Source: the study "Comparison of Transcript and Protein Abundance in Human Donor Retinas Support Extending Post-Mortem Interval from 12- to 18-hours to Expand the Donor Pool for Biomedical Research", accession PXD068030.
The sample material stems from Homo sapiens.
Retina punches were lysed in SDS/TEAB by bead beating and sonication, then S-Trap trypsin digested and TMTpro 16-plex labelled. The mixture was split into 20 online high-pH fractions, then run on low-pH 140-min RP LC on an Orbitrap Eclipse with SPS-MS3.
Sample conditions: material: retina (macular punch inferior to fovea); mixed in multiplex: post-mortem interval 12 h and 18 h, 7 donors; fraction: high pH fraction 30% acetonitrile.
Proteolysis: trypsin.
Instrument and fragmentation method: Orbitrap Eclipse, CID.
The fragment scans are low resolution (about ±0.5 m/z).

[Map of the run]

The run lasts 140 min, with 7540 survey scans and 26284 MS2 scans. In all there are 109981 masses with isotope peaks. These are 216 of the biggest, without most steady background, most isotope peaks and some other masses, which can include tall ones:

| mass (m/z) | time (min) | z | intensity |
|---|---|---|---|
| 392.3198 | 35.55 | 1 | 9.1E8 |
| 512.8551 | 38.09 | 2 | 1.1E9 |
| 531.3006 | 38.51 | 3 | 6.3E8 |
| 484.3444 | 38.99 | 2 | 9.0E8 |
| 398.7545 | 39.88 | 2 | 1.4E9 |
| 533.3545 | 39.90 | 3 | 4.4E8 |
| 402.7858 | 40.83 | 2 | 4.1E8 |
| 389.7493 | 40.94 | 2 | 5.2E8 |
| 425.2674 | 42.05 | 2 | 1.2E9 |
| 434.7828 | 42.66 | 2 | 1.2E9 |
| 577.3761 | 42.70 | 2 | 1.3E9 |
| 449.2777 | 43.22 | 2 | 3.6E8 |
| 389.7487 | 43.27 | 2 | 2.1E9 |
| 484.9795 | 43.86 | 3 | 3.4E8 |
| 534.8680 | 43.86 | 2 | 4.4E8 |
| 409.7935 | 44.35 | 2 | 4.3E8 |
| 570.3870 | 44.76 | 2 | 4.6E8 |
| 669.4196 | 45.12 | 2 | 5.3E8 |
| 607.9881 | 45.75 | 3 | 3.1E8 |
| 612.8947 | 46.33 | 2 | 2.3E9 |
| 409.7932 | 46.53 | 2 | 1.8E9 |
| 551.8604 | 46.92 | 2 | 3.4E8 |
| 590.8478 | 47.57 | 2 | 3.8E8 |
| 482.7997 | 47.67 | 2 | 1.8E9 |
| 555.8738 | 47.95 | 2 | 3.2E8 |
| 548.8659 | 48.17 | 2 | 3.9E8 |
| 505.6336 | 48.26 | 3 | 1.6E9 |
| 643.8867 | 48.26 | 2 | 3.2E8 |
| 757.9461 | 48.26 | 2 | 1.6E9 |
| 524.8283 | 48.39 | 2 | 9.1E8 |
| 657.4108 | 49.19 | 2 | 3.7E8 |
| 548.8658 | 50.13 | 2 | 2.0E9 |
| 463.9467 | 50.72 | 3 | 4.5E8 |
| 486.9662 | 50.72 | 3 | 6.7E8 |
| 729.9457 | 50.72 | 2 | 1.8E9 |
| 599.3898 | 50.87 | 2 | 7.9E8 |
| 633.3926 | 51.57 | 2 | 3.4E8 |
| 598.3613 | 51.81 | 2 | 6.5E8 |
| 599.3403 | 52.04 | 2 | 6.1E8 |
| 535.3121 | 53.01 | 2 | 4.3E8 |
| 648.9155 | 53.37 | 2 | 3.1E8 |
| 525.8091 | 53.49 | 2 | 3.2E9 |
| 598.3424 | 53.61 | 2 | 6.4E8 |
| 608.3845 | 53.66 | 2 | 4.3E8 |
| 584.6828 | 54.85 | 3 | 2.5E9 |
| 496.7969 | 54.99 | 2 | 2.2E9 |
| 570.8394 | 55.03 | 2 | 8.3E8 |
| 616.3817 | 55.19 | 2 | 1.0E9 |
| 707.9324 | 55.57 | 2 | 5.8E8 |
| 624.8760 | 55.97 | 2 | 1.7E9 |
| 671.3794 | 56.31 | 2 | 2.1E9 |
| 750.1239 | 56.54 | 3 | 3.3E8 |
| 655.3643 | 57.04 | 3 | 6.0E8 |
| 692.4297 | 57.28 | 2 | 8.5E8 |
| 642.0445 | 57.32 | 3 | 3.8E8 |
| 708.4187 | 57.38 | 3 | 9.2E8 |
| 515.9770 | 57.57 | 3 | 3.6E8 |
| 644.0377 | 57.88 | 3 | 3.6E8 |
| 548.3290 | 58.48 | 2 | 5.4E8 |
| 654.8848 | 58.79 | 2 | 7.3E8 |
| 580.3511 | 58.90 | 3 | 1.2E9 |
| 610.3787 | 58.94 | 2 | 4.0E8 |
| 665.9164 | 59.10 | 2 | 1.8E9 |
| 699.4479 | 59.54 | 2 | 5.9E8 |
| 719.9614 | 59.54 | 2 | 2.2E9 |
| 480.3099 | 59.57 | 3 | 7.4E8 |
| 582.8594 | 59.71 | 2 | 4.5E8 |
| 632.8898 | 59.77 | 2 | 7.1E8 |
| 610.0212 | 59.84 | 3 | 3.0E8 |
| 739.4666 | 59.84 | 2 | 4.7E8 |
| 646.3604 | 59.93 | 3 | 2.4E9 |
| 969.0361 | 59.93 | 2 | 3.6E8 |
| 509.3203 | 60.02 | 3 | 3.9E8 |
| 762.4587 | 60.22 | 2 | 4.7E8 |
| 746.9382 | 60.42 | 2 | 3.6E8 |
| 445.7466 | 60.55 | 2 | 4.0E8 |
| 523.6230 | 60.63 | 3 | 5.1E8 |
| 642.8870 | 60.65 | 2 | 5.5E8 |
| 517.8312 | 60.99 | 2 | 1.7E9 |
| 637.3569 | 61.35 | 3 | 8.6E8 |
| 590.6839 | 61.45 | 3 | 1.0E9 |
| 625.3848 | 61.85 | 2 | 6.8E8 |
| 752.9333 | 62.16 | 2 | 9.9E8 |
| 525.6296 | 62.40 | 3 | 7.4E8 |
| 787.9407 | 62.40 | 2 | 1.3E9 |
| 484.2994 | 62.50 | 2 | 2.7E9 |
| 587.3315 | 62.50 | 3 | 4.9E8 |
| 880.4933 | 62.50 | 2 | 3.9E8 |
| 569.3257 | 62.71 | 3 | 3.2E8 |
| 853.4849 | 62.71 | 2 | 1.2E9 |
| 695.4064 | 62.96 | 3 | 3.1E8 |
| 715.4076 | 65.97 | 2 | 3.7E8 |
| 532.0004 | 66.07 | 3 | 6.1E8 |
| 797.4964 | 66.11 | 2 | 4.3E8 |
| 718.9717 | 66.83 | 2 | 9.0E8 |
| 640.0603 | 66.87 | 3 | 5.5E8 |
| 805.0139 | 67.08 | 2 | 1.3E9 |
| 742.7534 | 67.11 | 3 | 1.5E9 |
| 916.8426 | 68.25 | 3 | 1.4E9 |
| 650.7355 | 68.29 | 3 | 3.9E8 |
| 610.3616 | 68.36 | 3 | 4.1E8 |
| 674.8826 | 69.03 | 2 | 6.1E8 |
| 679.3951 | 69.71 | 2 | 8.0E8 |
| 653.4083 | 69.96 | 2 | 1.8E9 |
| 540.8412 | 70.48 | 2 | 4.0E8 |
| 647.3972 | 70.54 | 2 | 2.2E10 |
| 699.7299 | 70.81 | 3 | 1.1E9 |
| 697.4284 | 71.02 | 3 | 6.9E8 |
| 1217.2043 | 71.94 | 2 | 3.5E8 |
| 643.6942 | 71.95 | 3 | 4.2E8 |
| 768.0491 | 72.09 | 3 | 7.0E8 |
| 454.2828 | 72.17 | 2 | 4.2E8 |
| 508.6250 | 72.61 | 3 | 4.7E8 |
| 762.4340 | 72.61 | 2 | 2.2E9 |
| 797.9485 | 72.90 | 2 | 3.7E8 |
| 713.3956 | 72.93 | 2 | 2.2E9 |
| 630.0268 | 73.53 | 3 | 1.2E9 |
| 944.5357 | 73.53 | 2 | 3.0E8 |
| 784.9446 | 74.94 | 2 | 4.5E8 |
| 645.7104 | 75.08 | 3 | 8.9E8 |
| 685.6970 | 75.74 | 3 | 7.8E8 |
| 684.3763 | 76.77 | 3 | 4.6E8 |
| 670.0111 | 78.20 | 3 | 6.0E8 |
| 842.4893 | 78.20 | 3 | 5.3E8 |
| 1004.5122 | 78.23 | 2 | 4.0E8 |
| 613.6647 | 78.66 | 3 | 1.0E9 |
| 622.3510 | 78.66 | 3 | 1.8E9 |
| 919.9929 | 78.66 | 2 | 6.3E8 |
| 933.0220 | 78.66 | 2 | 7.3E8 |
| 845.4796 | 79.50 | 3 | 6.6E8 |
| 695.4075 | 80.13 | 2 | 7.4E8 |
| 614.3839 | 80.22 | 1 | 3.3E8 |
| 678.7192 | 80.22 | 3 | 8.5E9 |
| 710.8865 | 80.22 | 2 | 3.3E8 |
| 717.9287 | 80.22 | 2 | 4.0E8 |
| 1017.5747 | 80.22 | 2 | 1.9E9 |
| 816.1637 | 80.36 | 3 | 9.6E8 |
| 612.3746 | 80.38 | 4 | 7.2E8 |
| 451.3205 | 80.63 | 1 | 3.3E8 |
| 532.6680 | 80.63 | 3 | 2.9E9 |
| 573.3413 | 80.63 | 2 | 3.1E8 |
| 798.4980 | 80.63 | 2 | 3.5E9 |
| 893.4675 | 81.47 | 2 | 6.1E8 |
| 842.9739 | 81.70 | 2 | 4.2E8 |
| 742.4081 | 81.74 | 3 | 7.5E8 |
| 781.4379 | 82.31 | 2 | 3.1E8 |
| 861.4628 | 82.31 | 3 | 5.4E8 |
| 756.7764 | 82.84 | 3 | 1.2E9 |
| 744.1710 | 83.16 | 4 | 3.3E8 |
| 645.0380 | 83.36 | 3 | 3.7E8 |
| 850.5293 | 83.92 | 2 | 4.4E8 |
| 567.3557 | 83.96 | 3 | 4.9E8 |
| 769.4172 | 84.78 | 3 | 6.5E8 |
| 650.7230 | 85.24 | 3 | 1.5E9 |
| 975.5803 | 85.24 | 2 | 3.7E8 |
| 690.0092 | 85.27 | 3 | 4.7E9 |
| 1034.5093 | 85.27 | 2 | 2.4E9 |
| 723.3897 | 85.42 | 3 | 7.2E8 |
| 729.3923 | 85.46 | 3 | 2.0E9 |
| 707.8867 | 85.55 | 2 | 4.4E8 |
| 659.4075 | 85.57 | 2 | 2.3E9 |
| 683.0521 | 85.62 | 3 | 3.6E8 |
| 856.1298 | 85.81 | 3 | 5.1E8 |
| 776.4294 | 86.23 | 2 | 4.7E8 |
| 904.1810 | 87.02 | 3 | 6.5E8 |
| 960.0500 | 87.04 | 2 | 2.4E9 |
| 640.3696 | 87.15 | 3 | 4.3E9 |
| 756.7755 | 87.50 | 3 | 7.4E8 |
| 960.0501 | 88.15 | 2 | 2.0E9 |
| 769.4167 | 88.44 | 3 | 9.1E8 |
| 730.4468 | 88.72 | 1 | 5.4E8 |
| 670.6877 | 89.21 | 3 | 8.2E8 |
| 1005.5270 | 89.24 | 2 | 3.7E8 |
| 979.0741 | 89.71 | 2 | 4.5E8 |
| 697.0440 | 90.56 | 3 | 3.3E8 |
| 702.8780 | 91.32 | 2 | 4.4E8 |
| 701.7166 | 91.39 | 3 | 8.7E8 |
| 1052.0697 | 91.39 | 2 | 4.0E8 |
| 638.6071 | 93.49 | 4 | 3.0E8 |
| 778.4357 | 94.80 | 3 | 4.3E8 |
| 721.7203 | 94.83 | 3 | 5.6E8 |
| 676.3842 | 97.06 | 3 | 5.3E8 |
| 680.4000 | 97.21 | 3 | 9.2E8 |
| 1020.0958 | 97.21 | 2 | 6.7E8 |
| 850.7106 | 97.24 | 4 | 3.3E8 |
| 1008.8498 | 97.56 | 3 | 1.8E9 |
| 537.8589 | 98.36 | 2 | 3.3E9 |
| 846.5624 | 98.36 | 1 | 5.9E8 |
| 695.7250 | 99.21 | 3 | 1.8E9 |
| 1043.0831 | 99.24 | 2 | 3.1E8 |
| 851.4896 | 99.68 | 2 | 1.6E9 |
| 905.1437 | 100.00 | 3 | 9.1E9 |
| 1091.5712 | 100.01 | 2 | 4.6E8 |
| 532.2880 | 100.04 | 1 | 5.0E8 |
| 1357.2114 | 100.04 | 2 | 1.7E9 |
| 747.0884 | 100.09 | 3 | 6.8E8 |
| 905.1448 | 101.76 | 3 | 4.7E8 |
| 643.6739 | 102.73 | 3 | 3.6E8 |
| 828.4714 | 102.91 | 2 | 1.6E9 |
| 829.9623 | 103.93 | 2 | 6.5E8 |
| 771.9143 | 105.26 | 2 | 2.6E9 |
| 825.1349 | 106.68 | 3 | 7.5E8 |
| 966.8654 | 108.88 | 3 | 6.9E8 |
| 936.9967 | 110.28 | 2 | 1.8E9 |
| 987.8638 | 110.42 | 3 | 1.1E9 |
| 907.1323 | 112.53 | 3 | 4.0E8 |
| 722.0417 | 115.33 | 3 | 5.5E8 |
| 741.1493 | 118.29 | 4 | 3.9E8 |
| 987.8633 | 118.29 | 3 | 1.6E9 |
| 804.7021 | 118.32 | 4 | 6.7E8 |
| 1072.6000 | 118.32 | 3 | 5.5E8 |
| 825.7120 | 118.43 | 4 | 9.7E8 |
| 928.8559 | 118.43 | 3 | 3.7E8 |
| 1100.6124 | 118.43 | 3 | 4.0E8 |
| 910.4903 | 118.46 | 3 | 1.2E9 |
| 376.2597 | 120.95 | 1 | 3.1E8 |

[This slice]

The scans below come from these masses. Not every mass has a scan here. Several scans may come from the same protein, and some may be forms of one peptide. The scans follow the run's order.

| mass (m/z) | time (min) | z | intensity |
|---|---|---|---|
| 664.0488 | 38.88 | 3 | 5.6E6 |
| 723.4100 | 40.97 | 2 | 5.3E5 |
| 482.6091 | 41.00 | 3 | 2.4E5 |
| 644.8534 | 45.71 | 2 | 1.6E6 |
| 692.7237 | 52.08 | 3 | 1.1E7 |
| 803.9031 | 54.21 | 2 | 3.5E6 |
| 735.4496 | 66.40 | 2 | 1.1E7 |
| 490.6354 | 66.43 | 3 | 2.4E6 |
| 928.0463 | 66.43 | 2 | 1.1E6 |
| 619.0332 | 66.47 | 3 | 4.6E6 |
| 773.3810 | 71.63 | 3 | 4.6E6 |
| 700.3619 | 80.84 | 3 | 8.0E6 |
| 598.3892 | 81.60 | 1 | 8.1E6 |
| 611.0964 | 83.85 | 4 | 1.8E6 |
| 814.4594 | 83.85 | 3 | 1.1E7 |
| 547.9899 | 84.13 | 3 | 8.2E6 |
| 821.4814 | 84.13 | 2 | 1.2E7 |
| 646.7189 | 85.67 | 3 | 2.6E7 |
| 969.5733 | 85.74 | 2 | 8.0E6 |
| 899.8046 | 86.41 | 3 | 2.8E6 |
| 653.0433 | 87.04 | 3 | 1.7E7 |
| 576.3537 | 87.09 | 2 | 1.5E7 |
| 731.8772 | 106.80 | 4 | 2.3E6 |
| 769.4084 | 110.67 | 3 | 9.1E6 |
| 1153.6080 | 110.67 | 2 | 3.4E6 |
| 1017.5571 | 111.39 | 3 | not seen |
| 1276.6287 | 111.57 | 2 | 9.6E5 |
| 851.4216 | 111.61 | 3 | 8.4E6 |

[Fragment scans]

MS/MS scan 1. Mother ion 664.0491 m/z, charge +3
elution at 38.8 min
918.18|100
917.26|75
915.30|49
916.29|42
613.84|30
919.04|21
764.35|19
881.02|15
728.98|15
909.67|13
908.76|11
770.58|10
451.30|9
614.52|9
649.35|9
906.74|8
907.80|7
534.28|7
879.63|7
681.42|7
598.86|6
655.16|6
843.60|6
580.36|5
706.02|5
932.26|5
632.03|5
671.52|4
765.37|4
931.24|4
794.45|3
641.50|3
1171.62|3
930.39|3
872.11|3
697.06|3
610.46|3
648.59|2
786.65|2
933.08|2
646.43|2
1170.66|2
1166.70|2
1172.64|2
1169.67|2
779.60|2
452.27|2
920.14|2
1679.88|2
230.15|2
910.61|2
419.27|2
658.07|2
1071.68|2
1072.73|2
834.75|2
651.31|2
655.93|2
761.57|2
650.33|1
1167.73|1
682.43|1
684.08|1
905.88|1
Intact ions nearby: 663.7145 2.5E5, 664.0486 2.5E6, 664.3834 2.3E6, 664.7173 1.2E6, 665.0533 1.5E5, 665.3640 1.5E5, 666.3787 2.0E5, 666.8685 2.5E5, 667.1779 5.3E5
What each peak is:
- y1 +K[TMTpro], 451.30
- y2 +E, 580.36
- y3 +T, 681.42
- y4 +L, 794.45
- y5^2 +K[TMTpro], 613.84
- y6^2 +D, 671.52
- y7^2 +D, 728.98
- y8^2 +D, 786.65
- b1 +[TMTpro]-N, 419.27
- b2 +D, 534.28
- b3 +D, 649.35
- b4 +D, 764.35
- b5^2 +K[TMTpro], 598.86
- b7^2 +LT, 706.02
- b8^2 +E, 770.58
- b6-H2O^2, 646.43
- b7-H2O^2, 697.06
- y1 13C, 452.27
- b3 13C, 650.33
- y3 13C, 682.43
- b4 13C, 765.37
Leading candidate: [TMTpro]-NDDDK[TMTpro]LTEK[TMTpro] (99%)
Protein: Recoverin (RCVRN, P35243)

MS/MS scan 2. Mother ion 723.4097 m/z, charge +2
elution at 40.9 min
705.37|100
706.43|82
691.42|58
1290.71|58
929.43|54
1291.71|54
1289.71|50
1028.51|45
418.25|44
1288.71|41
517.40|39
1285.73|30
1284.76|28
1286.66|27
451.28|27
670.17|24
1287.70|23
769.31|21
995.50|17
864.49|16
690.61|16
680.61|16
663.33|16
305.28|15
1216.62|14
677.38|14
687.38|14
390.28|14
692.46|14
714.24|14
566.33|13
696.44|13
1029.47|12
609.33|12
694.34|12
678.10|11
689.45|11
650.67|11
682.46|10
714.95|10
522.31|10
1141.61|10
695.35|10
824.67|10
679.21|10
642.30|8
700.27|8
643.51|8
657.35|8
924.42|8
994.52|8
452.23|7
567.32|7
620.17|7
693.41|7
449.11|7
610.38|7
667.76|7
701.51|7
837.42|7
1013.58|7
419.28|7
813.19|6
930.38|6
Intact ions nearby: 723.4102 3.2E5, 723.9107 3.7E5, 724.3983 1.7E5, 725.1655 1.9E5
What each peak is:
- y1 +K[TMTpro], 451.28
- y2 +A, 522.31
- y3 +S, 609.33
- y4 +C[Carbamidomethyl], 769.31
- y5 +C[Carbamidomethyl], 929.43
- y6 +V, 1028.51
- b1 +[TMTpro]-L, 418.25
- b2 +V, 517.40
- b3 +C[Carbamidomethyl], 677.38
- b4 +C[Carbamidomethyl], 837.42
- b5 +S, 924.42
- b6 +A, 995.50
- a1, 390.28
- p-H2O^2, 714.24
- b1 13C, 419.28
- y1 13C, 452.23
- y5 13C, 930.38
- y6 13C, 1029.47
Leading candidate: [TMTpro]-LVC[Carbamidomethyl]C[Carbamidomethyl]SAK[TMTpro] (99%)
Protein: T-complex protein 1 subunit theta (CCT8, P50990)

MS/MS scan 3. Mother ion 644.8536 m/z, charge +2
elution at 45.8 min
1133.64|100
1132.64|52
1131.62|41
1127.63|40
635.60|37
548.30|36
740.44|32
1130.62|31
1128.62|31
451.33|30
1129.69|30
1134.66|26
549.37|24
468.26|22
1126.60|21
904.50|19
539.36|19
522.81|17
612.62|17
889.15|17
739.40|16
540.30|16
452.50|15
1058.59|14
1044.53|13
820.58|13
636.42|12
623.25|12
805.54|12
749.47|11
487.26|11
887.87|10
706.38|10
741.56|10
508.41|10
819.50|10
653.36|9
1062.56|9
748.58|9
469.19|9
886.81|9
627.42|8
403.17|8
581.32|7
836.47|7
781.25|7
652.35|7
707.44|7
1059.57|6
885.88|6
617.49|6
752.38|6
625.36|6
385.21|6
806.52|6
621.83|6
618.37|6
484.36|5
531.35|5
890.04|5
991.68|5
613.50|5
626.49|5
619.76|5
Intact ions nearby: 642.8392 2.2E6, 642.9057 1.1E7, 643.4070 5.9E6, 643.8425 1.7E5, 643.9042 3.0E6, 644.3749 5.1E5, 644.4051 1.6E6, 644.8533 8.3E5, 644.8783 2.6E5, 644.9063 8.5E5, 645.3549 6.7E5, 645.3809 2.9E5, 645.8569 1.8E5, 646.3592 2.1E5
What each peak is: no ion series assigned
Leading candidate: no peptide assigned

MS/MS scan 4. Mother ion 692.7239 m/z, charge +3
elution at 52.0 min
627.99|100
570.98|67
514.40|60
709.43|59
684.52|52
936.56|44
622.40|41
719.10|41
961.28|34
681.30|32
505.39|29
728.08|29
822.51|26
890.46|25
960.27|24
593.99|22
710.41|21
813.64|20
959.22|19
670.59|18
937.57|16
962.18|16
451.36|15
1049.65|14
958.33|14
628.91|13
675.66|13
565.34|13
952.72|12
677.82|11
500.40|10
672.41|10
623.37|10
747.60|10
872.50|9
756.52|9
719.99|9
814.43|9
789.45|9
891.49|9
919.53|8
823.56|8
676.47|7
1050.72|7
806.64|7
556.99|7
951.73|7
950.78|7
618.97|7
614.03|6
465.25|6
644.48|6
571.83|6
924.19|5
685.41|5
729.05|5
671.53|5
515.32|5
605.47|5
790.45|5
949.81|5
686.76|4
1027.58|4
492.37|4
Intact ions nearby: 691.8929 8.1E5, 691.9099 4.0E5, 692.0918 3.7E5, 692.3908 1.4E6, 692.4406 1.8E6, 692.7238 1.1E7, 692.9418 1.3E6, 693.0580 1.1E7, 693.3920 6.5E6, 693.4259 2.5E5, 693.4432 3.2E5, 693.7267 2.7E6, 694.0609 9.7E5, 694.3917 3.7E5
What each peak is:
- y1 +K[TMTpro], 451.36
- y2 +N, 565.34
- y3 +G, 622.40
- y4 +S, 709.43
- y5 +L, 822.51
- y6 +N, 936.56
- y7 +L, 1049.65
- y8^2 +H, 593.99
- y9^2 +T, 644.48
- y12^2 +PNL, 806.64
- b1 +[TMTpro]-C[Carbamidomethyl], 465.25
- b4 +PNL, 789.45
- b5 +T, 890.46
- b6 +H, 1027.58
- b6^2, 514.40
- b7^2 +L, 570.98
- b8^2 +N, 627.99
- b9^2 +L, 684.52
- b10^2 +S, 728.08
- b11^2 +G, 756.52
- b12^2 +N, 813.64
- y3-NH3, 605.47
- y6-NH3, 919.53
- b5-H2O, 872.50
- b6-H2O^2, 505.39
- b10-H2O^2, 719.10
- b11-H2O^2, 747.60
- y3 13C, 623.37
- y4 13C, 710.41
- b4 13C, 790.45
- y5 13C, 823.56
- b5 13C, 891.49
- y6 13C, 937.57
- y7 13C, 1050.72
Leading candidate: [TMTpro]-C[Carbamidomethyl]PNLTHLNLSGNK[TMTpro] (99%)
Protein: Acidic leucine-rich nuclear phosphoprotein 32 family member A (ANP32A, P39687)

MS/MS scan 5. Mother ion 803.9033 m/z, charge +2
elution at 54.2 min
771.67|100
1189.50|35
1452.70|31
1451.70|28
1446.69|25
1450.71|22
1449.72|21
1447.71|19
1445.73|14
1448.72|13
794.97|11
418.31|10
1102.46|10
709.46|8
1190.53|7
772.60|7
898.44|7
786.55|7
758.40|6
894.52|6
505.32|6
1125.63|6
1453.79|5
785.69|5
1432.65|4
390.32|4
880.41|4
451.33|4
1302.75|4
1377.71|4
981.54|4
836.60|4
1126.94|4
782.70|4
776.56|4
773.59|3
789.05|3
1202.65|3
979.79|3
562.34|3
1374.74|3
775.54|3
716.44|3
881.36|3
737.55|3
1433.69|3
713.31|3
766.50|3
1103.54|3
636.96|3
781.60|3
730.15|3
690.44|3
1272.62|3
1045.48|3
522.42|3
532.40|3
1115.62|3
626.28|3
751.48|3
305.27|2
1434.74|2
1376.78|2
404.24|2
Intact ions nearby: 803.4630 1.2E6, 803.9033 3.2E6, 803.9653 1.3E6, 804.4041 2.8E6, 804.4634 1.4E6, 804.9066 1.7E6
What each peak is:
- y5, 626.28
- y6 +S, 713.31
- y8 +GQ, 898.44
- y9 +F, 1045.48
- y10 +G, 1102.46
- y11 +S, 1189.50
- b1 +[TMTpro]-L, 418.31
- b2 +S, 505.32
- b3 +G, 562.34
- b4 +F, 709.46
- b5 +G, 766.50
- b6 +Q, 894.52
- b7 +S, 981.54
- b9 +GS, 1125.63
- b10 +F, 1272.62
- b11 +C[Carbamidomethyl], 1432.65
- y8-H2O, 880.41
- a1, 390.32
- p-H2O^2, 794.97
- y10 13C, 1103.54
- y11 13C, 1190.53
- b11 13C, 1433.69
Leading candidate: [TMTpro]-LSGFGQSGSFC[Carbamidomethyl]R (99%)
Protein: Alpha-methylacyl-CoA racemase (AMACR, Q9UHK6)

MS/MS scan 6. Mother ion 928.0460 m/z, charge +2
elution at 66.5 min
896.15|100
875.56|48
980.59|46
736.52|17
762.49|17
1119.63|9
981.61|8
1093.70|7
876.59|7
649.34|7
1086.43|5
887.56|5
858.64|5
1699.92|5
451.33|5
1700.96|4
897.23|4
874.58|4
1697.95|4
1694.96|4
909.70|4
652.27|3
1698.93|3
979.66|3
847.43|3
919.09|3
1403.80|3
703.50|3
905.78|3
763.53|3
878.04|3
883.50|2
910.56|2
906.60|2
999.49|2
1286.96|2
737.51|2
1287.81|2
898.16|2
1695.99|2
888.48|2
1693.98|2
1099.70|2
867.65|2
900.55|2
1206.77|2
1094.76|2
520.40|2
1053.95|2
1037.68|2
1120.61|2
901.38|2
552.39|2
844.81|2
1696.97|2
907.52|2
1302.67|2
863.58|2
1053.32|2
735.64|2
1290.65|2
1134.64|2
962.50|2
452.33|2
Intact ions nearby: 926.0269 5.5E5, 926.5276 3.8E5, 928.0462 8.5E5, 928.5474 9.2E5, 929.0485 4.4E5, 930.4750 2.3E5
What each peak is:
- y1 +K[TMTpro], 451.33
- y2 +T, 552.39
- y4 +PS, 736.52
- y5 +F, 883.50
- y6 +P, 980.59
- y7 +I, 1093.70
- y8 +I, 1206.77
- b3 +[TMTpro]-SQE, 649.34
- b4 +I, 762.49
- b5 +I, 875.56
- b7 +PF, 1119.63
- b5-NH3, 858.64
- p-H2O^2, 919.09
- y1 13C, 452.33
- y4 13C, 737.51
- b4 13C, 763.53
- b5 13C, 876.59
- y6 13C, 981.61
- y7 13C, 1094.76
- b7 13C, 1120.61
Leading candidate: [TMTpro]-SQEIIPFPSTK[TMTpro] (99%)
Protein: Tyrosyl-DNA phosphodiesterase 2 (TDP2, O95551)

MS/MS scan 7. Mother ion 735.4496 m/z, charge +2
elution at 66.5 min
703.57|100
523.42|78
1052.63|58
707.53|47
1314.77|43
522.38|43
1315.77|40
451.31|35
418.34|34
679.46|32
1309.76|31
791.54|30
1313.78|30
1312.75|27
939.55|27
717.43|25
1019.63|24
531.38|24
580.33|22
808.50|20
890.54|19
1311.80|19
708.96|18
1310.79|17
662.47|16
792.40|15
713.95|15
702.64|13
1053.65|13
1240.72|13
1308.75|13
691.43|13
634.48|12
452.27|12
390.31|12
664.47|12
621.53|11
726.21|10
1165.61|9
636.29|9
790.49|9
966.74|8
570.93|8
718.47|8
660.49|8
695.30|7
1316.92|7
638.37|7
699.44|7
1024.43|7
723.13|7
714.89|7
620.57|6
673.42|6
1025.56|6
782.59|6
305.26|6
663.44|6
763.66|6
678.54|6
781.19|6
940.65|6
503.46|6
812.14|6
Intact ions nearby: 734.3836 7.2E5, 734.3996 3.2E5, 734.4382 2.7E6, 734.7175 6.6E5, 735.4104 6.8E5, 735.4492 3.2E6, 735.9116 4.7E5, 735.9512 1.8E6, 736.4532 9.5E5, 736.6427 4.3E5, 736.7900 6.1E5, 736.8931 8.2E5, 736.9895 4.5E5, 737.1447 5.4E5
What each peak is:
- y1 +K[TMTpro], 451.31
- y2 +E, 580.33
- y3 +V, 679.46
- y4 +E, 808.50
- y5 +M, 939.55
- y6 +L, 1052.63
- b1 +[TMTpro]-I, 418.34
- b2 +L, 531.38
- b3 +M, 662.47
- b4 +E, 791.54
- b5 +V, 890.54
- b6 +E, 1019.63
- y4-H2O, 790.49
- a1, 390.31
- a2, 503.46
- a3, 634.48
- y1 13C, 452.27
- b3 13C, 663.44
- b4 13C, 792.40
- y5 13C, 940.65
- y6 13C, 1053.65
Leading candidate: [TMTpro]-ILMEVEK[TMTpro] (99%)
Protein: Putative RNA-binding protein Luc7-like 1 (LUC7L, Q9NQ29)

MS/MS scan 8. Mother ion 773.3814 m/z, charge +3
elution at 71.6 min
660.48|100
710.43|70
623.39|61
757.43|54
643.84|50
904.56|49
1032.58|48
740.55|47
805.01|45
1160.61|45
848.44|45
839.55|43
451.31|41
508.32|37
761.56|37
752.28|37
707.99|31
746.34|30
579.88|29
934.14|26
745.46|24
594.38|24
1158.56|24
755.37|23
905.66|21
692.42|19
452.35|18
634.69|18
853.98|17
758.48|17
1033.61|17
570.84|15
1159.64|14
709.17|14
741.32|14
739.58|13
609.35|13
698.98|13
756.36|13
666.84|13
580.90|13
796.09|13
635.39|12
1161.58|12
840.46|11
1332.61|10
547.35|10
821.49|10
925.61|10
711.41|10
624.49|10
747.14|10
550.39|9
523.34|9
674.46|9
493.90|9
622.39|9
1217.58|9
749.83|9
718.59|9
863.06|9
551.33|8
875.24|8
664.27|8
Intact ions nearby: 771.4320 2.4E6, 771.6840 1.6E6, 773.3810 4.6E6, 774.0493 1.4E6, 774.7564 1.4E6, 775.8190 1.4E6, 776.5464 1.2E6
What each peak is: no ion series assigned
Leading candidate: not identified

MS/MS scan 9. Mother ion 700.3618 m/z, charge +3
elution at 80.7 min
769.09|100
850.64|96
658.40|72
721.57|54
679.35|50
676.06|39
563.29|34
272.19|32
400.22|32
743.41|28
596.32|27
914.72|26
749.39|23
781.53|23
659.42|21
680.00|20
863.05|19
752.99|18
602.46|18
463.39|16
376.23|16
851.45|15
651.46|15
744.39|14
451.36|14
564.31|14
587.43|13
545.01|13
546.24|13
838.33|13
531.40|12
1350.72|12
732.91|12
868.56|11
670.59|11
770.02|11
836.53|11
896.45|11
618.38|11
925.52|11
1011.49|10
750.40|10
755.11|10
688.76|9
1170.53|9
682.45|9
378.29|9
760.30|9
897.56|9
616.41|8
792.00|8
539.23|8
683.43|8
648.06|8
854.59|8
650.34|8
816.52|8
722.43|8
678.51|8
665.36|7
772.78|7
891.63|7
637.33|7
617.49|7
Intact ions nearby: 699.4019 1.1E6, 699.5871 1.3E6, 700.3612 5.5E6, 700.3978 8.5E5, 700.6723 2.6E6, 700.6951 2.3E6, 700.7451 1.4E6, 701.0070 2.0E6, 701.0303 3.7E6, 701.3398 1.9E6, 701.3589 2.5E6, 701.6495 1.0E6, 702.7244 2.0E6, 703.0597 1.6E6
What each peak is:
- y2 +PR, 272.19
- y3 +Q, 400.22
- y4 +Y, 563.29
- y5 +W, 749.39
- y6 +F, 896.45
- y7 +D, 1011.49
- y9^2 +GY, 616.41
- y11^2 +PL, 721.57
- b4, 587.43
- b5 +A, 658.40
- b7 +PL, 868.56
- b8 +G, 925.52
- b8^2, 463.39
- b9^2 +Y, 545.01
- b10^2 +D, 602.46
- b11 +F, 1350.72
- b11^2, 676.06
- b12^2 +W, 769.09
- b13^2 +Y, 850.64
- b14^2 +Q, 914.72
- y4 13C, 564.31
- b5 13C, 659.42
- y5 13C, 750.40
Leading candidate: [TMTpro]-PGGAAPLGYDFWYQPR (99%)
Protein: Methanethiol oxidase (SELENBP1, Q13228)

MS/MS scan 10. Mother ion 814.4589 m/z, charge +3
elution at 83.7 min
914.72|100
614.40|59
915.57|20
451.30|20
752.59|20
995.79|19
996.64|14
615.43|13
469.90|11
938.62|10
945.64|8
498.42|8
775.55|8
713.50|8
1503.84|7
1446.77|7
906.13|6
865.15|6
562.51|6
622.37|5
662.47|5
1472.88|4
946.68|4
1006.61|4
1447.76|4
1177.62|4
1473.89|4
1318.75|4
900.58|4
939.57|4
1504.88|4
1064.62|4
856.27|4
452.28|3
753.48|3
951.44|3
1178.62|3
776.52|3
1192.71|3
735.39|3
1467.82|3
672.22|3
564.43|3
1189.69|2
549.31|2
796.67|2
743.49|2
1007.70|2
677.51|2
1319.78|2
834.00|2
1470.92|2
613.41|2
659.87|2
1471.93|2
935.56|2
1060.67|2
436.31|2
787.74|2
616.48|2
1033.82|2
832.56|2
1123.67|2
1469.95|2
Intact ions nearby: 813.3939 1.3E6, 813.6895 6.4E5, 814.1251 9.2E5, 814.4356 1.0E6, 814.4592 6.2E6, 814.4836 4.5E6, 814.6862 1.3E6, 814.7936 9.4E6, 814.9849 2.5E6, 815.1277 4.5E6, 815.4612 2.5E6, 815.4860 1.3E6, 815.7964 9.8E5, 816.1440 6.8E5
What each peak is:
- y1 +K[TMTpro], 451.30
- y2 +Y, 614.40
- y3 +V, 713.50
- y5 +PQ, 938.62
- y5^2, 469.90
- y6^2 +G, 498.42
- y7 +Q, 1123.67
- y12^2, 834.00
- b1 +[TMTpro]-M, 436.31
- b2 +I, 549.31
- b3 +L, 662.47
- b4 +I, 775.55
- b5 +G, 832.56
- b6 +I, 945.64
- b7 +D, 1060.67
- b8 +E, 1189.69
- b9 +E, 1318.75
- b9^2, 659.87
- b10 +Q, 1446.77
- b11 +G, 1503.84
- b11^2, 752.59
- b13^2 +PQ, 865.15
- b14^2 +V, 914.72
- y6 or b15^2, 995.79
- y1 13C, 452.28
- y2 13C, 615.43
- b4 13C, 776.52
- y5 13C, 939.57
- b6 13C, 946.68
- b9 13C, 1319.78
- b10 13C, 1447.76
- b11 13C, 1504.88
Leading candidate: [TMTpro]-MILIGIDEEQGPQVYK[TMTpro] (99%)
Protein: Proteasome subunit alpha type-6 (PSMA6, P60900)

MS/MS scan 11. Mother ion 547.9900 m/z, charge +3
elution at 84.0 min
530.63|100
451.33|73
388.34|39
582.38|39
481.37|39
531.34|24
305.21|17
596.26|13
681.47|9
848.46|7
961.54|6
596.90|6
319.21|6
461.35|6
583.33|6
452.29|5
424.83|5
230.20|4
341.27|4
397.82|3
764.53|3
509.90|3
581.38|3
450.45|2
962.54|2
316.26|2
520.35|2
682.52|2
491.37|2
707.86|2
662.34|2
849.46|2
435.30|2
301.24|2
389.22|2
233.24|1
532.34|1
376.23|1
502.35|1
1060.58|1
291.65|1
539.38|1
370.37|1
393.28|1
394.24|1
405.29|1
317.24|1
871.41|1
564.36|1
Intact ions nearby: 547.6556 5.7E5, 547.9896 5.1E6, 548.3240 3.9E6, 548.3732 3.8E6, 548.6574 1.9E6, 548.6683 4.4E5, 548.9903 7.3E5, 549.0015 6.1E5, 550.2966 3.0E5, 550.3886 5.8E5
What each peak is:
- y1 +K[TMTpro], 451.33
- y2 +M, 582.38
- y3 +V, 681.47
- y3^2, 341.27
- y4^2 +L, 397.82
- b4, 848.46
- b4^2, 424.83
- b5 +L, 961.54
- b5^2, 481.37
- b6 +V, 1060.58
- b6^2, 530.63
- b7^2 +M, 596.26
- y1 13C, 452.29
- y2 13C, 583.33
- y3 13C, 682.52
- b4 13C, 849.46
- b5 13C, 962.54
Leading candidate: [TMTpro]-DELWLVMK[TMTpro] (99%)
Protein: STE20/SPS1-related proline-alanine-rich protein kinase (STK39, Q9UEW8) (or a close relative)

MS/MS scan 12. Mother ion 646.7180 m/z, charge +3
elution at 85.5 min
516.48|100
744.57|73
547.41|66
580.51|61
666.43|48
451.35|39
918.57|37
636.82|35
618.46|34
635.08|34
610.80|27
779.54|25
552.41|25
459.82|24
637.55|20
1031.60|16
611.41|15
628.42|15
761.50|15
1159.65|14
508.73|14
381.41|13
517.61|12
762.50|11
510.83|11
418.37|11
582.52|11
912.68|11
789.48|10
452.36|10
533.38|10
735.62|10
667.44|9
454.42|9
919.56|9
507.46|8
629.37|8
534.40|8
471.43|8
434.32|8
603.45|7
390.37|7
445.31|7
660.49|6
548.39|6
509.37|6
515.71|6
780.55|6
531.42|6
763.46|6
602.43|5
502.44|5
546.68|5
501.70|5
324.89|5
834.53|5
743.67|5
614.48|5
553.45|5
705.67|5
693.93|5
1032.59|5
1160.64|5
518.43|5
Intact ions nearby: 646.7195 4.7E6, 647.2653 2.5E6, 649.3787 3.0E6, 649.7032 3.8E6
What each peak is:
- y1 +K[TMTpro], 451.35
- y2 +T, 552.41
- y3 +N, 666.43
- y4 +L, 779.54
- y4^2, 390.37
- y5^2 +Q, 454.42
- y6^2 +L, 510.83
- b2 +[TMTpro]-EI, 547.41
- b3 +L, 660.49
- b4 +E, 789.48
- b5 +E, 918.57
- b5^2, 459.82
- b6 +L, 1031.60
- b6^2, 516.48
- b7 +Q, 1159.65
- b7^2, 580.51
- b8^2 +L, 636.82
- b9^2 +N, 693.93
- b10^2 +T, 744.57
- y5-H2O^2, 445.31
- b6-H2O^2, 507.46
- b10-H2O^2, 735.62
- y4-H2O or a4, 761.50
- y1 13C, 452.36
- b2 13C, 548.39
- y2 13C, 553.45
- y3 13C, 667.44
- y4 13C, 780.55
- b5 13C, 919.56
- b6 13C, 1032.59
- b7 13C, 1160.64
Leading candidate: [TMTpro]-EILEELQLNTK[TMTpro] (99%)
Protein: Recoverin (RCVRN, P35243)

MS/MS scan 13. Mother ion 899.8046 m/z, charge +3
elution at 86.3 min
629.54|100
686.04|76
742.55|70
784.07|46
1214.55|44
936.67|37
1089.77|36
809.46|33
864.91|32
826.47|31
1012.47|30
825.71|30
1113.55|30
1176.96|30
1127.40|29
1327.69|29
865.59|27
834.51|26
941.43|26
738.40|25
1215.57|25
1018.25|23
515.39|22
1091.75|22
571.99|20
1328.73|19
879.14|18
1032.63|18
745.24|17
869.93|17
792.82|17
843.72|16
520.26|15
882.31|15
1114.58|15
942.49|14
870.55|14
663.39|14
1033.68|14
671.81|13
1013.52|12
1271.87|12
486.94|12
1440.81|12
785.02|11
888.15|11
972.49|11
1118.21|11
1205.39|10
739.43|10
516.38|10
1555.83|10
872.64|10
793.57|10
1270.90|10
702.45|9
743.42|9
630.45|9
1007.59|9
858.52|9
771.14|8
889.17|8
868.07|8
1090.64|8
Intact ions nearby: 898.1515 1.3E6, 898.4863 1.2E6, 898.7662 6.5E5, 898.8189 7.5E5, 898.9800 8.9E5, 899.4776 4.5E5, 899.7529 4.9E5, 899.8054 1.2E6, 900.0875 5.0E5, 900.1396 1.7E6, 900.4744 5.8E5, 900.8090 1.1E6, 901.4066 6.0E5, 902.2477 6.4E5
What each peak is:
- y6, 663.39
- y7 +Y, 826.47
- y8 +D, 941.43
- y9 +A, 1012.47
- y10 +T, 1113.55
- y11 +T, 1214.55
- y12 +L, 1327.69
- y13 +I, 1440.81
- y14 +D, 1555.83
- b4, 738.40
- b6 +PH, 972.49
- b6^2, 486.94
- b7^2 +G, 515.39
- b8^2 +I, 571.99
- b9^2 +D, 629.54
- b10^2 +I, 686.04
- b11^2 +L, 742.55
- b12^2 +T, 792.82
- b13^2 +T, 843.72
- b14^2 +A, 879.14
- b15^2 +D, 936.67
- b16^2 +Y, 1018.25
- b17^2 +F, 1091.75
- b18^2 +A, 1127.40
- b20^2 +VG, 1205.39
- b12-H2O^2, 784.07
- b14-H2O^2, 869.93
- b18-H2O^2, 1118.21
- b4 13C, 739.43
- y8 13C, 942.49
- y9 13C, 1013.52
- y10 13C, 1114.58
- y11 13C, 1215.57
- y12 13C, 1328.73
Leading candidate: [TMTpro]-QGTFPHGIDILTTADYFAVGNR (99%)
Protein: Tubulin-specific chaperone D (TBCD, Q9BTW9)

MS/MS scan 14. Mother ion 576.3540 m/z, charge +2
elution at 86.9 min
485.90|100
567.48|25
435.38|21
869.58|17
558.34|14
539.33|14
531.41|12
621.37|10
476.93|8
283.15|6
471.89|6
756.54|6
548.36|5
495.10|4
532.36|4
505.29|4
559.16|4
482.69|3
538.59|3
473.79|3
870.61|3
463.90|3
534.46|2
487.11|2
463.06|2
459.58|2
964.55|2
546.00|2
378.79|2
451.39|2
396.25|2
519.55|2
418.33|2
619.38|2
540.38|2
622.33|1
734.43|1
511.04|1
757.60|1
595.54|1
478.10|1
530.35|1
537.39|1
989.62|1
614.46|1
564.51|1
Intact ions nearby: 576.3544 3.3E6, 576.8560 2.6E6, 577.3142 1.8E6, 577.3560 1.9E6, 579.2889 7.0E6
What each peak is:
- y2 +TY, 283.15
- y3 +L, 396.25
- y5 +PQ, 621.37
- b2 +[TMTpro]-LL, 531.41
- b4 +PQ, 756.54
- b5 +L, 869.58
- p-H2O^2, 567.48
- b2 13C, 532.36
- y5 13C, 622.33
- b4 13C, 757.60
- b5 13C, 870.61
Leading candidate: [TMTpro]-LLPQLTY (45%) or [TMTpro]-LLPQITY (45%)
Mass alone cannot separate the I and L versions.
Protein: Acidic leucine-rich nuclear phosphoprotein 32 family member A (ANP32A, P39687) (or a close relative)

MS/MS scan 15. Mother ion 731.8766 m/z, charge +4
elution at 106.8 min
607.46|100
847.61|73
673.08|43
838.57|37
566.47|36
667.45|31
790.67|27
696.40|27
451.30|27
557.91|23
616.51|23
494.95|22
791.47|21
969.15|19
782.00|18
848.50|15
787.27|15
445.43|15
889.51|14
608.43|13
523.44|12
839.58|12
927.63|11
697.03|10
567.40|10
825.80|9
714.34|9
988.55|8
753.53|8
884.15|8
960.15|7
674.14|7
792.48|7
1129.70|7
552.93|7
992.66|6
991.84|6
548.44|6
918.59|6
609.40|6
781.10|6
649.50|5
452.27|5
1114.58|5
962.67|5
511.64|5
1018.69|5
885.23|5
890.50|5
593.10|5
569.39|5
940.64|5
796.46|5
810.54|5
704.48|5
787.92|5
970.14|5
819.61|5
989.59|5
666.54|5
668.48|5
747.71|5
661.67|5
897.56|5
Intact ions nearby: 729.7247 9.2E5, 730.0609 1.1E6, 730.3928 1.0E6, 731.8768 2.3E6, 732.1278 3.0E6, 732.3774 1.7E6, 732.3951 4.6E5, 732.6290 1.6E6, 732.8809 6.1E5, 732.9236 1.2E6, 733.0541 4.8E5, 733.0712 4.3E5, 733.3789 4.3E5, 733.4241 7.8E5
What each peak is:
- y1 +K[TMTpro], 451.30
- y2 +D, 566.47
- y3 +T, 667.45
- y4 +E, 796.46
- y11^2, 847.61
- y13^2 +SV, 940.64
- y14^2 +G, 969.15
- y15^2 +V, 1018.69
- b6, 889.51
- b6^2, 445.43
- b7 +V, 988.55
- b7^2, 494.95
- b10^2 +GSV, 616.51
- b11^2 +L, 673.08
- b13^2 +DC[Carbamidomethyl], 810.54
- b14^2 +F, 884.15
- b15^2 +S, 927.63
- b18^2 +FQE, 1129.70
- y2-H2O, 548.44
- y3-H2O, 649.50
- y10-H2O^2, 782.00
- y11-H2O^2, 838.57
- b10-H2O^2, 607.46
- b5 or y10^2, 790.67
- y1 13C, 452.27
- y2 13C, 567.40
- y3 13C, 668.48
- b6 13C, 890.50
- b7 13C, 989.59
Leading candidate: [TMTpro]-ALADDVVGSVLDC[Carbamidomethyl]FSFQETDK[TMTpro] (90%)
Protein: Tubulin-specific chaperone D (TBCD, Q9BTW9)

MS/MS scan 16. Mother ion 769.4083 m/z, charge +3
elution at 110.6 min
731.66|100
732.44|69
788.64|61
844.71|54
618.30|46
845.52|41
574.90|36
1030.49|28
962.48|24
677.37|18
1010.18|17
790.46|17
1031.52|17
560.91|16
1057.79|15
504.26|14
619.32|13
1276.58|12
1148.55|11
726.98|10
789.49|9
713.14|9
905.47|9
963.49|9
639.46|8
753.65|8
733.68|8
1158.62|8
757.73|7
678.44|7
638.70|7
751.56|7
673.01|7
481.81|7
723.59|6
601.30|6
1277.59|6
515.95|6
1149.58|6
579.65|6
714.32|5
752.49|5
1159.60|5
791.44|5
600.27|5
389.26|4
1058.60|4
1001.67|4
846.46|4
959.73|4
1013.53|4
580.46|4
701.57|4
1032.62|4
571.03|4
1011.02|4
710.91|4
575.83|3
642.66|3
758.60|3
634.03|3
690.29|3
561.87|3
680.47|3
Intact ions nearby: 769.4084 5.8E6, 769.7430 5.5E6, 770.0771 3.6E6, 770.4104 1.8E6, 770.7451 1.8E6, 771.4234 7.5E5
What each peak is:
- y3 +TLR, 389.26
- y4 +D, 504.26
- y5 +N, 618.30
- y8 +WLI, 1030.49
- y8^2, 515.95
- y9 +Q, 1158.62
- y10^2 +W, 673.01
- y11^2 +G, 701.57
- b4, 677.37
- b5 +I, 790.46
- b6 +D, 905.47
- b7 +G, 962.48
- b8 +W, 1148.55
- b8^2, 574.90
- b9 +Q, 1276.58
- b10^2 +W, 731.66
- b11^2 +L, 788.64
- b15^2, 1010.18
- y5-H2O, 600.27
- y5-NH3, 601.30
- y8-NH3, 1013.53
- b16-H2O^2, 1057.79
- b12^2 or y7, 844.71
- y5 13C, 619.32
- b4 13C, 678.44
- b5 13C, 791.44
- b7 13C, 963.49
- y8 13C, 1031.52
- b8 13C, 1149.58
- y9 13C, 1159.60
- b9 13C, 1277.59
Leading candidate: [TMTpro]-GDTVIDGWQWLINDTLR (99%)
Protein: Tubulin-specific chaperone D (TBCD, Q9BTW9)

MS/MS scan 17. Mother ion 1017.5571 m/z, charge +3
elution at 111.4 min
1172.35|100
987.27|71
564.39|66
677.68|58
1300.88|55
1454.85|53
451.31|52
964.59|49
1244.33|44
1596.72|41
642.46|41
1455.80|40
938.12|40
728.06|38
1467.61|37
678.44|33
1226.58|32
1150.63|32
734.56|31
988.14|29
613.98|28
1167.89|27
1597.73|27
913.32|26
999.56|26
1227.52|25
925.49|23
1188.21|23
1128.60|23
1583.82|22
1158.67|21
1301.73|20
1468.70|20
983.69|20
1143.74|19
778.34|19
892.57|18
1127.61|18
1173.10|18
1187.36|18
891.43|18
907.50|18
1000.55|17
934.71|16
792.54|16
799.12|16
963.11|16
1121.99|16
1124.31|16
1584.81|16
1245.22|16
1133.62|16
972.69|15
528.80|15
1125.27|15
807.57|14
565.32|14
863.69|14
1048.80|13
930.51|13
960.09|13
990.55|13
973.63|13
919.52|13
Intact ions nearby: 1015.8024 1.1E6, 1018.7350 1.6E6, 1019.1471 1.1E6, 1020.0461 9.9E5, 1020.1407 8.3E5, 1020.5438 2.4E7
What each peak is:
- y1 +K[TMTpro], 451.31
- y2 +I, 564.39
- y5 +ELL, 919.52
- y9, 1454.85
- y9^2, 728.06
- y10 +E, 1583.82
- y10^2, 792.54
- y13^2 +GAI, 913.32
- b5, 778.34
- b6 +F, 925.49
- b8 +MA, 1127.61
- b9 +V, 1226.58
- b9^2, 613.98
- b10^2 +G, 642.46
- b11^2 +A, 677.68
- b12 +I, 1467.61
- b12^2, 734.56
- b13 +E, 1596.72
- b13^2, 799.12
- b20^2, 1244.33
- b21^2 +I, 1300.88
- b6-H2O, 907.50
- b18-H2O^2, 1121.99
- y2 13C, 565.32
- b9 13C, 1227.52
- y9 13C, 1455.80
- b12 13C, 1468.70
- y10 13C, 1584.81
- b13 13C, 1597.73
Leading candidate: [TMTpro]-TADGEFMAVGAIEPQFYELLIK[TMTpro] (90%)
Protein: Alpha-methylacyl-CoA racemase (AMACR, Q9UHK6)

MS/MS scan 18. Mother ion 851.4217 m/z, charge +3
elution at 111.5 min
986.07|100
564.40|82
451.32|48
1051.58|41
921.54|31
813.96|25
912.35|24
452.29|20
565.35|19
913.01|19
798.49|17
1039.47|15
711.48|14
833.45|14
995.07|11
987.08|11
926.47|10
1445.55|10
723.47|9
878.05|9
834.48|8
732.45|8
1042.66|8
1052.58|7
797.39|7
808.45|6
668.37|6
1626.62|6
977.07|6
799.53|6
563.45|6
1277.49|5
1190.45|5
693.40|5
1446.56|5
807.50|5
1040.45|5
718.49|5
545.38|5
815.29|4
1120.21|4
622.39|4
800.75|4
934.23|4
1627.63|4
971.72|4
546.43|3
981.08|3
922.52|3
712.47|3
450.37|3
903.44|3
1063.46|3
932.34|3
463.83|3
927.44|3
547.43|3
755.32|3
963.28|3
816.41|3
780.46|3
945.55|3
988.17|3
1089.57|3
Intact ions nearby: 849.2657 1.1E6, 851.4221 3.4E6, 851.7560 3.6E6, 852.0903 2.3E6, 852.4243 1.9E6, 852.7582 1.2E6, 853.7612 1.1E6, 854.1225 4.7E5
What each peak is:
- y1 +K[TMTpro], 451.32
- y2 +L, 564.40
- y3 +F, 711.48
- y4 +S, 798.49
- y6 +YQ, 1089.57
- y6^2, 545.38
- b3 +[TMTpro]-FSE, 668.37
- b4 +E, 797.39
- b6 +EL, 1039.47
- b7 +C[Trioxidation], 1190.45
- b8 +S, 1277.49
- b9^2 +W, 732.45
- b10 +Y, 1626.62
- b11^2 +Q, 878.05
- b12^2 +S, 921.54
- b13^2 +F, 995.07
- y4-H2O, 780.46
- b9-H2O, 1445.55
- b9-H2O^2, 723.47
- b12-H2O^2, 912.35
- b13-H2O^2, 986.07
- b10^2 or y10^2, 813.96
- b5 or y5, 926.47
- y2 13C, 565.35
- y3 13C, 712.47
- y4 13C, 799.53
- b6 13C, 1040.45
- b9-H2O 13C, 1446.56
- b10 13C, 1627.63
Leading candidate: [TMTpro]-FSEEELC[Trioxidation]SWYQSFLK[TMTpro] (90%)
Protein: Recoverin (RCVRN, P35243)

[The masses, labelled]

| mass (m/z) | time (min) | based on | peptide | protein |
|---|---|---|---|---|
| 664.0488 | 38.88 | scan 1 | [TMTpro]-NDDDK[TMTpro]LTEK[TMTpro] | RCVRN |
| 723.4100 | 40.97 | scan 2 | [TMTpro]-LVC[Carbamidomethyl]C[Carbamidomethyl]SAK[TMTpro] | CCT8 |
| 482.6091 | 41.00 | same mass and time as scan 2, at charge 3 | [TMTpro]-LVC[Carbamidomethyl]C[Carbamidomethyl]SAK[TMTpro] | CCT8 |
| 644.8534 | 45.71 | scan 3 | unknown | - |
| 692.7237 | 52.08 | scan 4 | [TMTpro]-C[Carbamidomethyl]PNLTHLNLSGNK[TMTpro] | ANP32A |
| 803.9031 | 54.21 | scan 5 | [TMTpro]-LSGFGQSGSFC[Carbamidomethyl]R | AMACR |
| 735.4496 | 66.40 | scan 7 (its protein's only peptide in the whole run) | [TMTpro]-ILMEVEK[TMTpro] | LUC7L (rests on one peptide) |
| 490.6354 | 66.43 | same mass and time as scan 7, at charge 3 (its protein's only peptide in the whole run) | [TMTpro]-ILMEVEK[TMTpro] | LUC7L (rests on one peptide) |
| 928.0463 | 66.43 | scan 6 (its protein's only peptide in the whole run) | [TMTpro]-SQEIIPFPSTK[TMTpro] | TDP2 (rests on one peptide) |
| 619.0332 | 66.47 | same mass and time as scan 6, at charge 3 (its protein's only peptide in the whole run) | [TMTpro]-SQEIIPFPSTK[TMTpro] | TDP2 (rests on one peptide) |
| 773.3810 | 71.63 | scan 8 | unknown | - |
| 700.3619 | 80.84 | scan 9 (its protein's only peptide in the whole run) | [TMTpro]-PGGAAPLGYDFWYQPR | SELENBP1 (rests on one peptide) |
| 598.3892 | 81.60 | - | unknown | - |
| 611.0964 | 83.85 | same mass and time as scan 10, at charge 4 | [TMTpro]-MILIGIDEEQGPQVYK[TMTpro] | PSMA6 |
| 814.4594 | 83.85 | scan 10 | [TMTpro]-MILIGIDEEQGPQVYK[TMTpro] | PSMA6 |
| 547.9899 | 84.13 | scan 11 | [TMTpro]-DELWLVMK[TMTpro] | STK39 (or a close relative) |
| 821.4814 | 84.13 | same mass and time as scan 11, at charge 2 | [TMTpro]-DELWLVMK[TMTpro] | STK39 (or a close relative) |
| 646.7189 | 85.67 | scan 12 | [TMTpro]-EILEELQLNTK[TMTpro] | RCVRN |
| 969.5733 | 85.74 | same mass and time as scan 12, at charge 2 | [TMTpro]-EILEELQLNTK[TMTpro] | RCVRN |
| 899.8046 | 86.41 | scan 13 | [TMTpro]-QGTFPHGIDILTTADYFAVGNR | TBCD |
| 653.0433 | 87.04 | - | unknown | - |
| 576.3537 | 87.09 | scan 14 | [TMTpro]-LLPQLTY (I or L uncertain) | ANP32A (or a close relative) |
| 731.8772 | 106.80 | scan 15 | [TMTpro]-ALADDVVGSVLDC[Carbamidomethyl]FSFQETDK[TMTpro] | TBCD |
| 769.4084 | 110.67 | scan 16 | [TMTpro]-GDTVIDGWQWLINDTLR | TBCD |
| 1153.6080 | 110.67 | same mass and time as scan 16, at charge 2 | [TMTpro]-GDTVIDGWQWLINDTLR | TBCD |
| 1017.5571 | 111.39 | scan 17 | [TMTpro]-TADGEFMAVGAIEPQFYELLIK[TMTpro] | AMACR |
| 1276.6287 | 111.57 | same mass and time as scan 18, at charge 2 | [TMTpro]-FSEEELC[Trioxidation]SWYQSFLK[TMTpro] | RCVRN |
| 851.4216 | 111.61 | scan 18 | [TMTpro]-FSEEELC[Trioxidation]SWYQSFLK[TMTpro] | RCVRN |

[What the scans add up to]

- Scans 1, 12 and 18: 3 peptides of Recoverin (RCVRN, P35243). These scans cover residues 12-37 and 162-170 of its 200 residues.
- Scans 4 and 14: 2 peptides of Acidic leucine-rich nuclear phosphoprotein 32 family member A (ANP32A, P39687). These scans cover residues 87-99 and 138-144 of its 249 residues. 1 of the peptides could also come from a close relative.
- Scans 5 and 17: 2 peptides of Alpha-methylacyl-CoA racemase (AMACR, Q9UHK6). These scans cover residues 107-118 and 225-246 of its 382 residues.
- Scans 13, 15 and 16: 3 peptides of Tubulin-specific chaperone D (TBCD, Q9BTW9). These scans cover residues 394-414, 521-542 and 696-712 of its 1192 residues.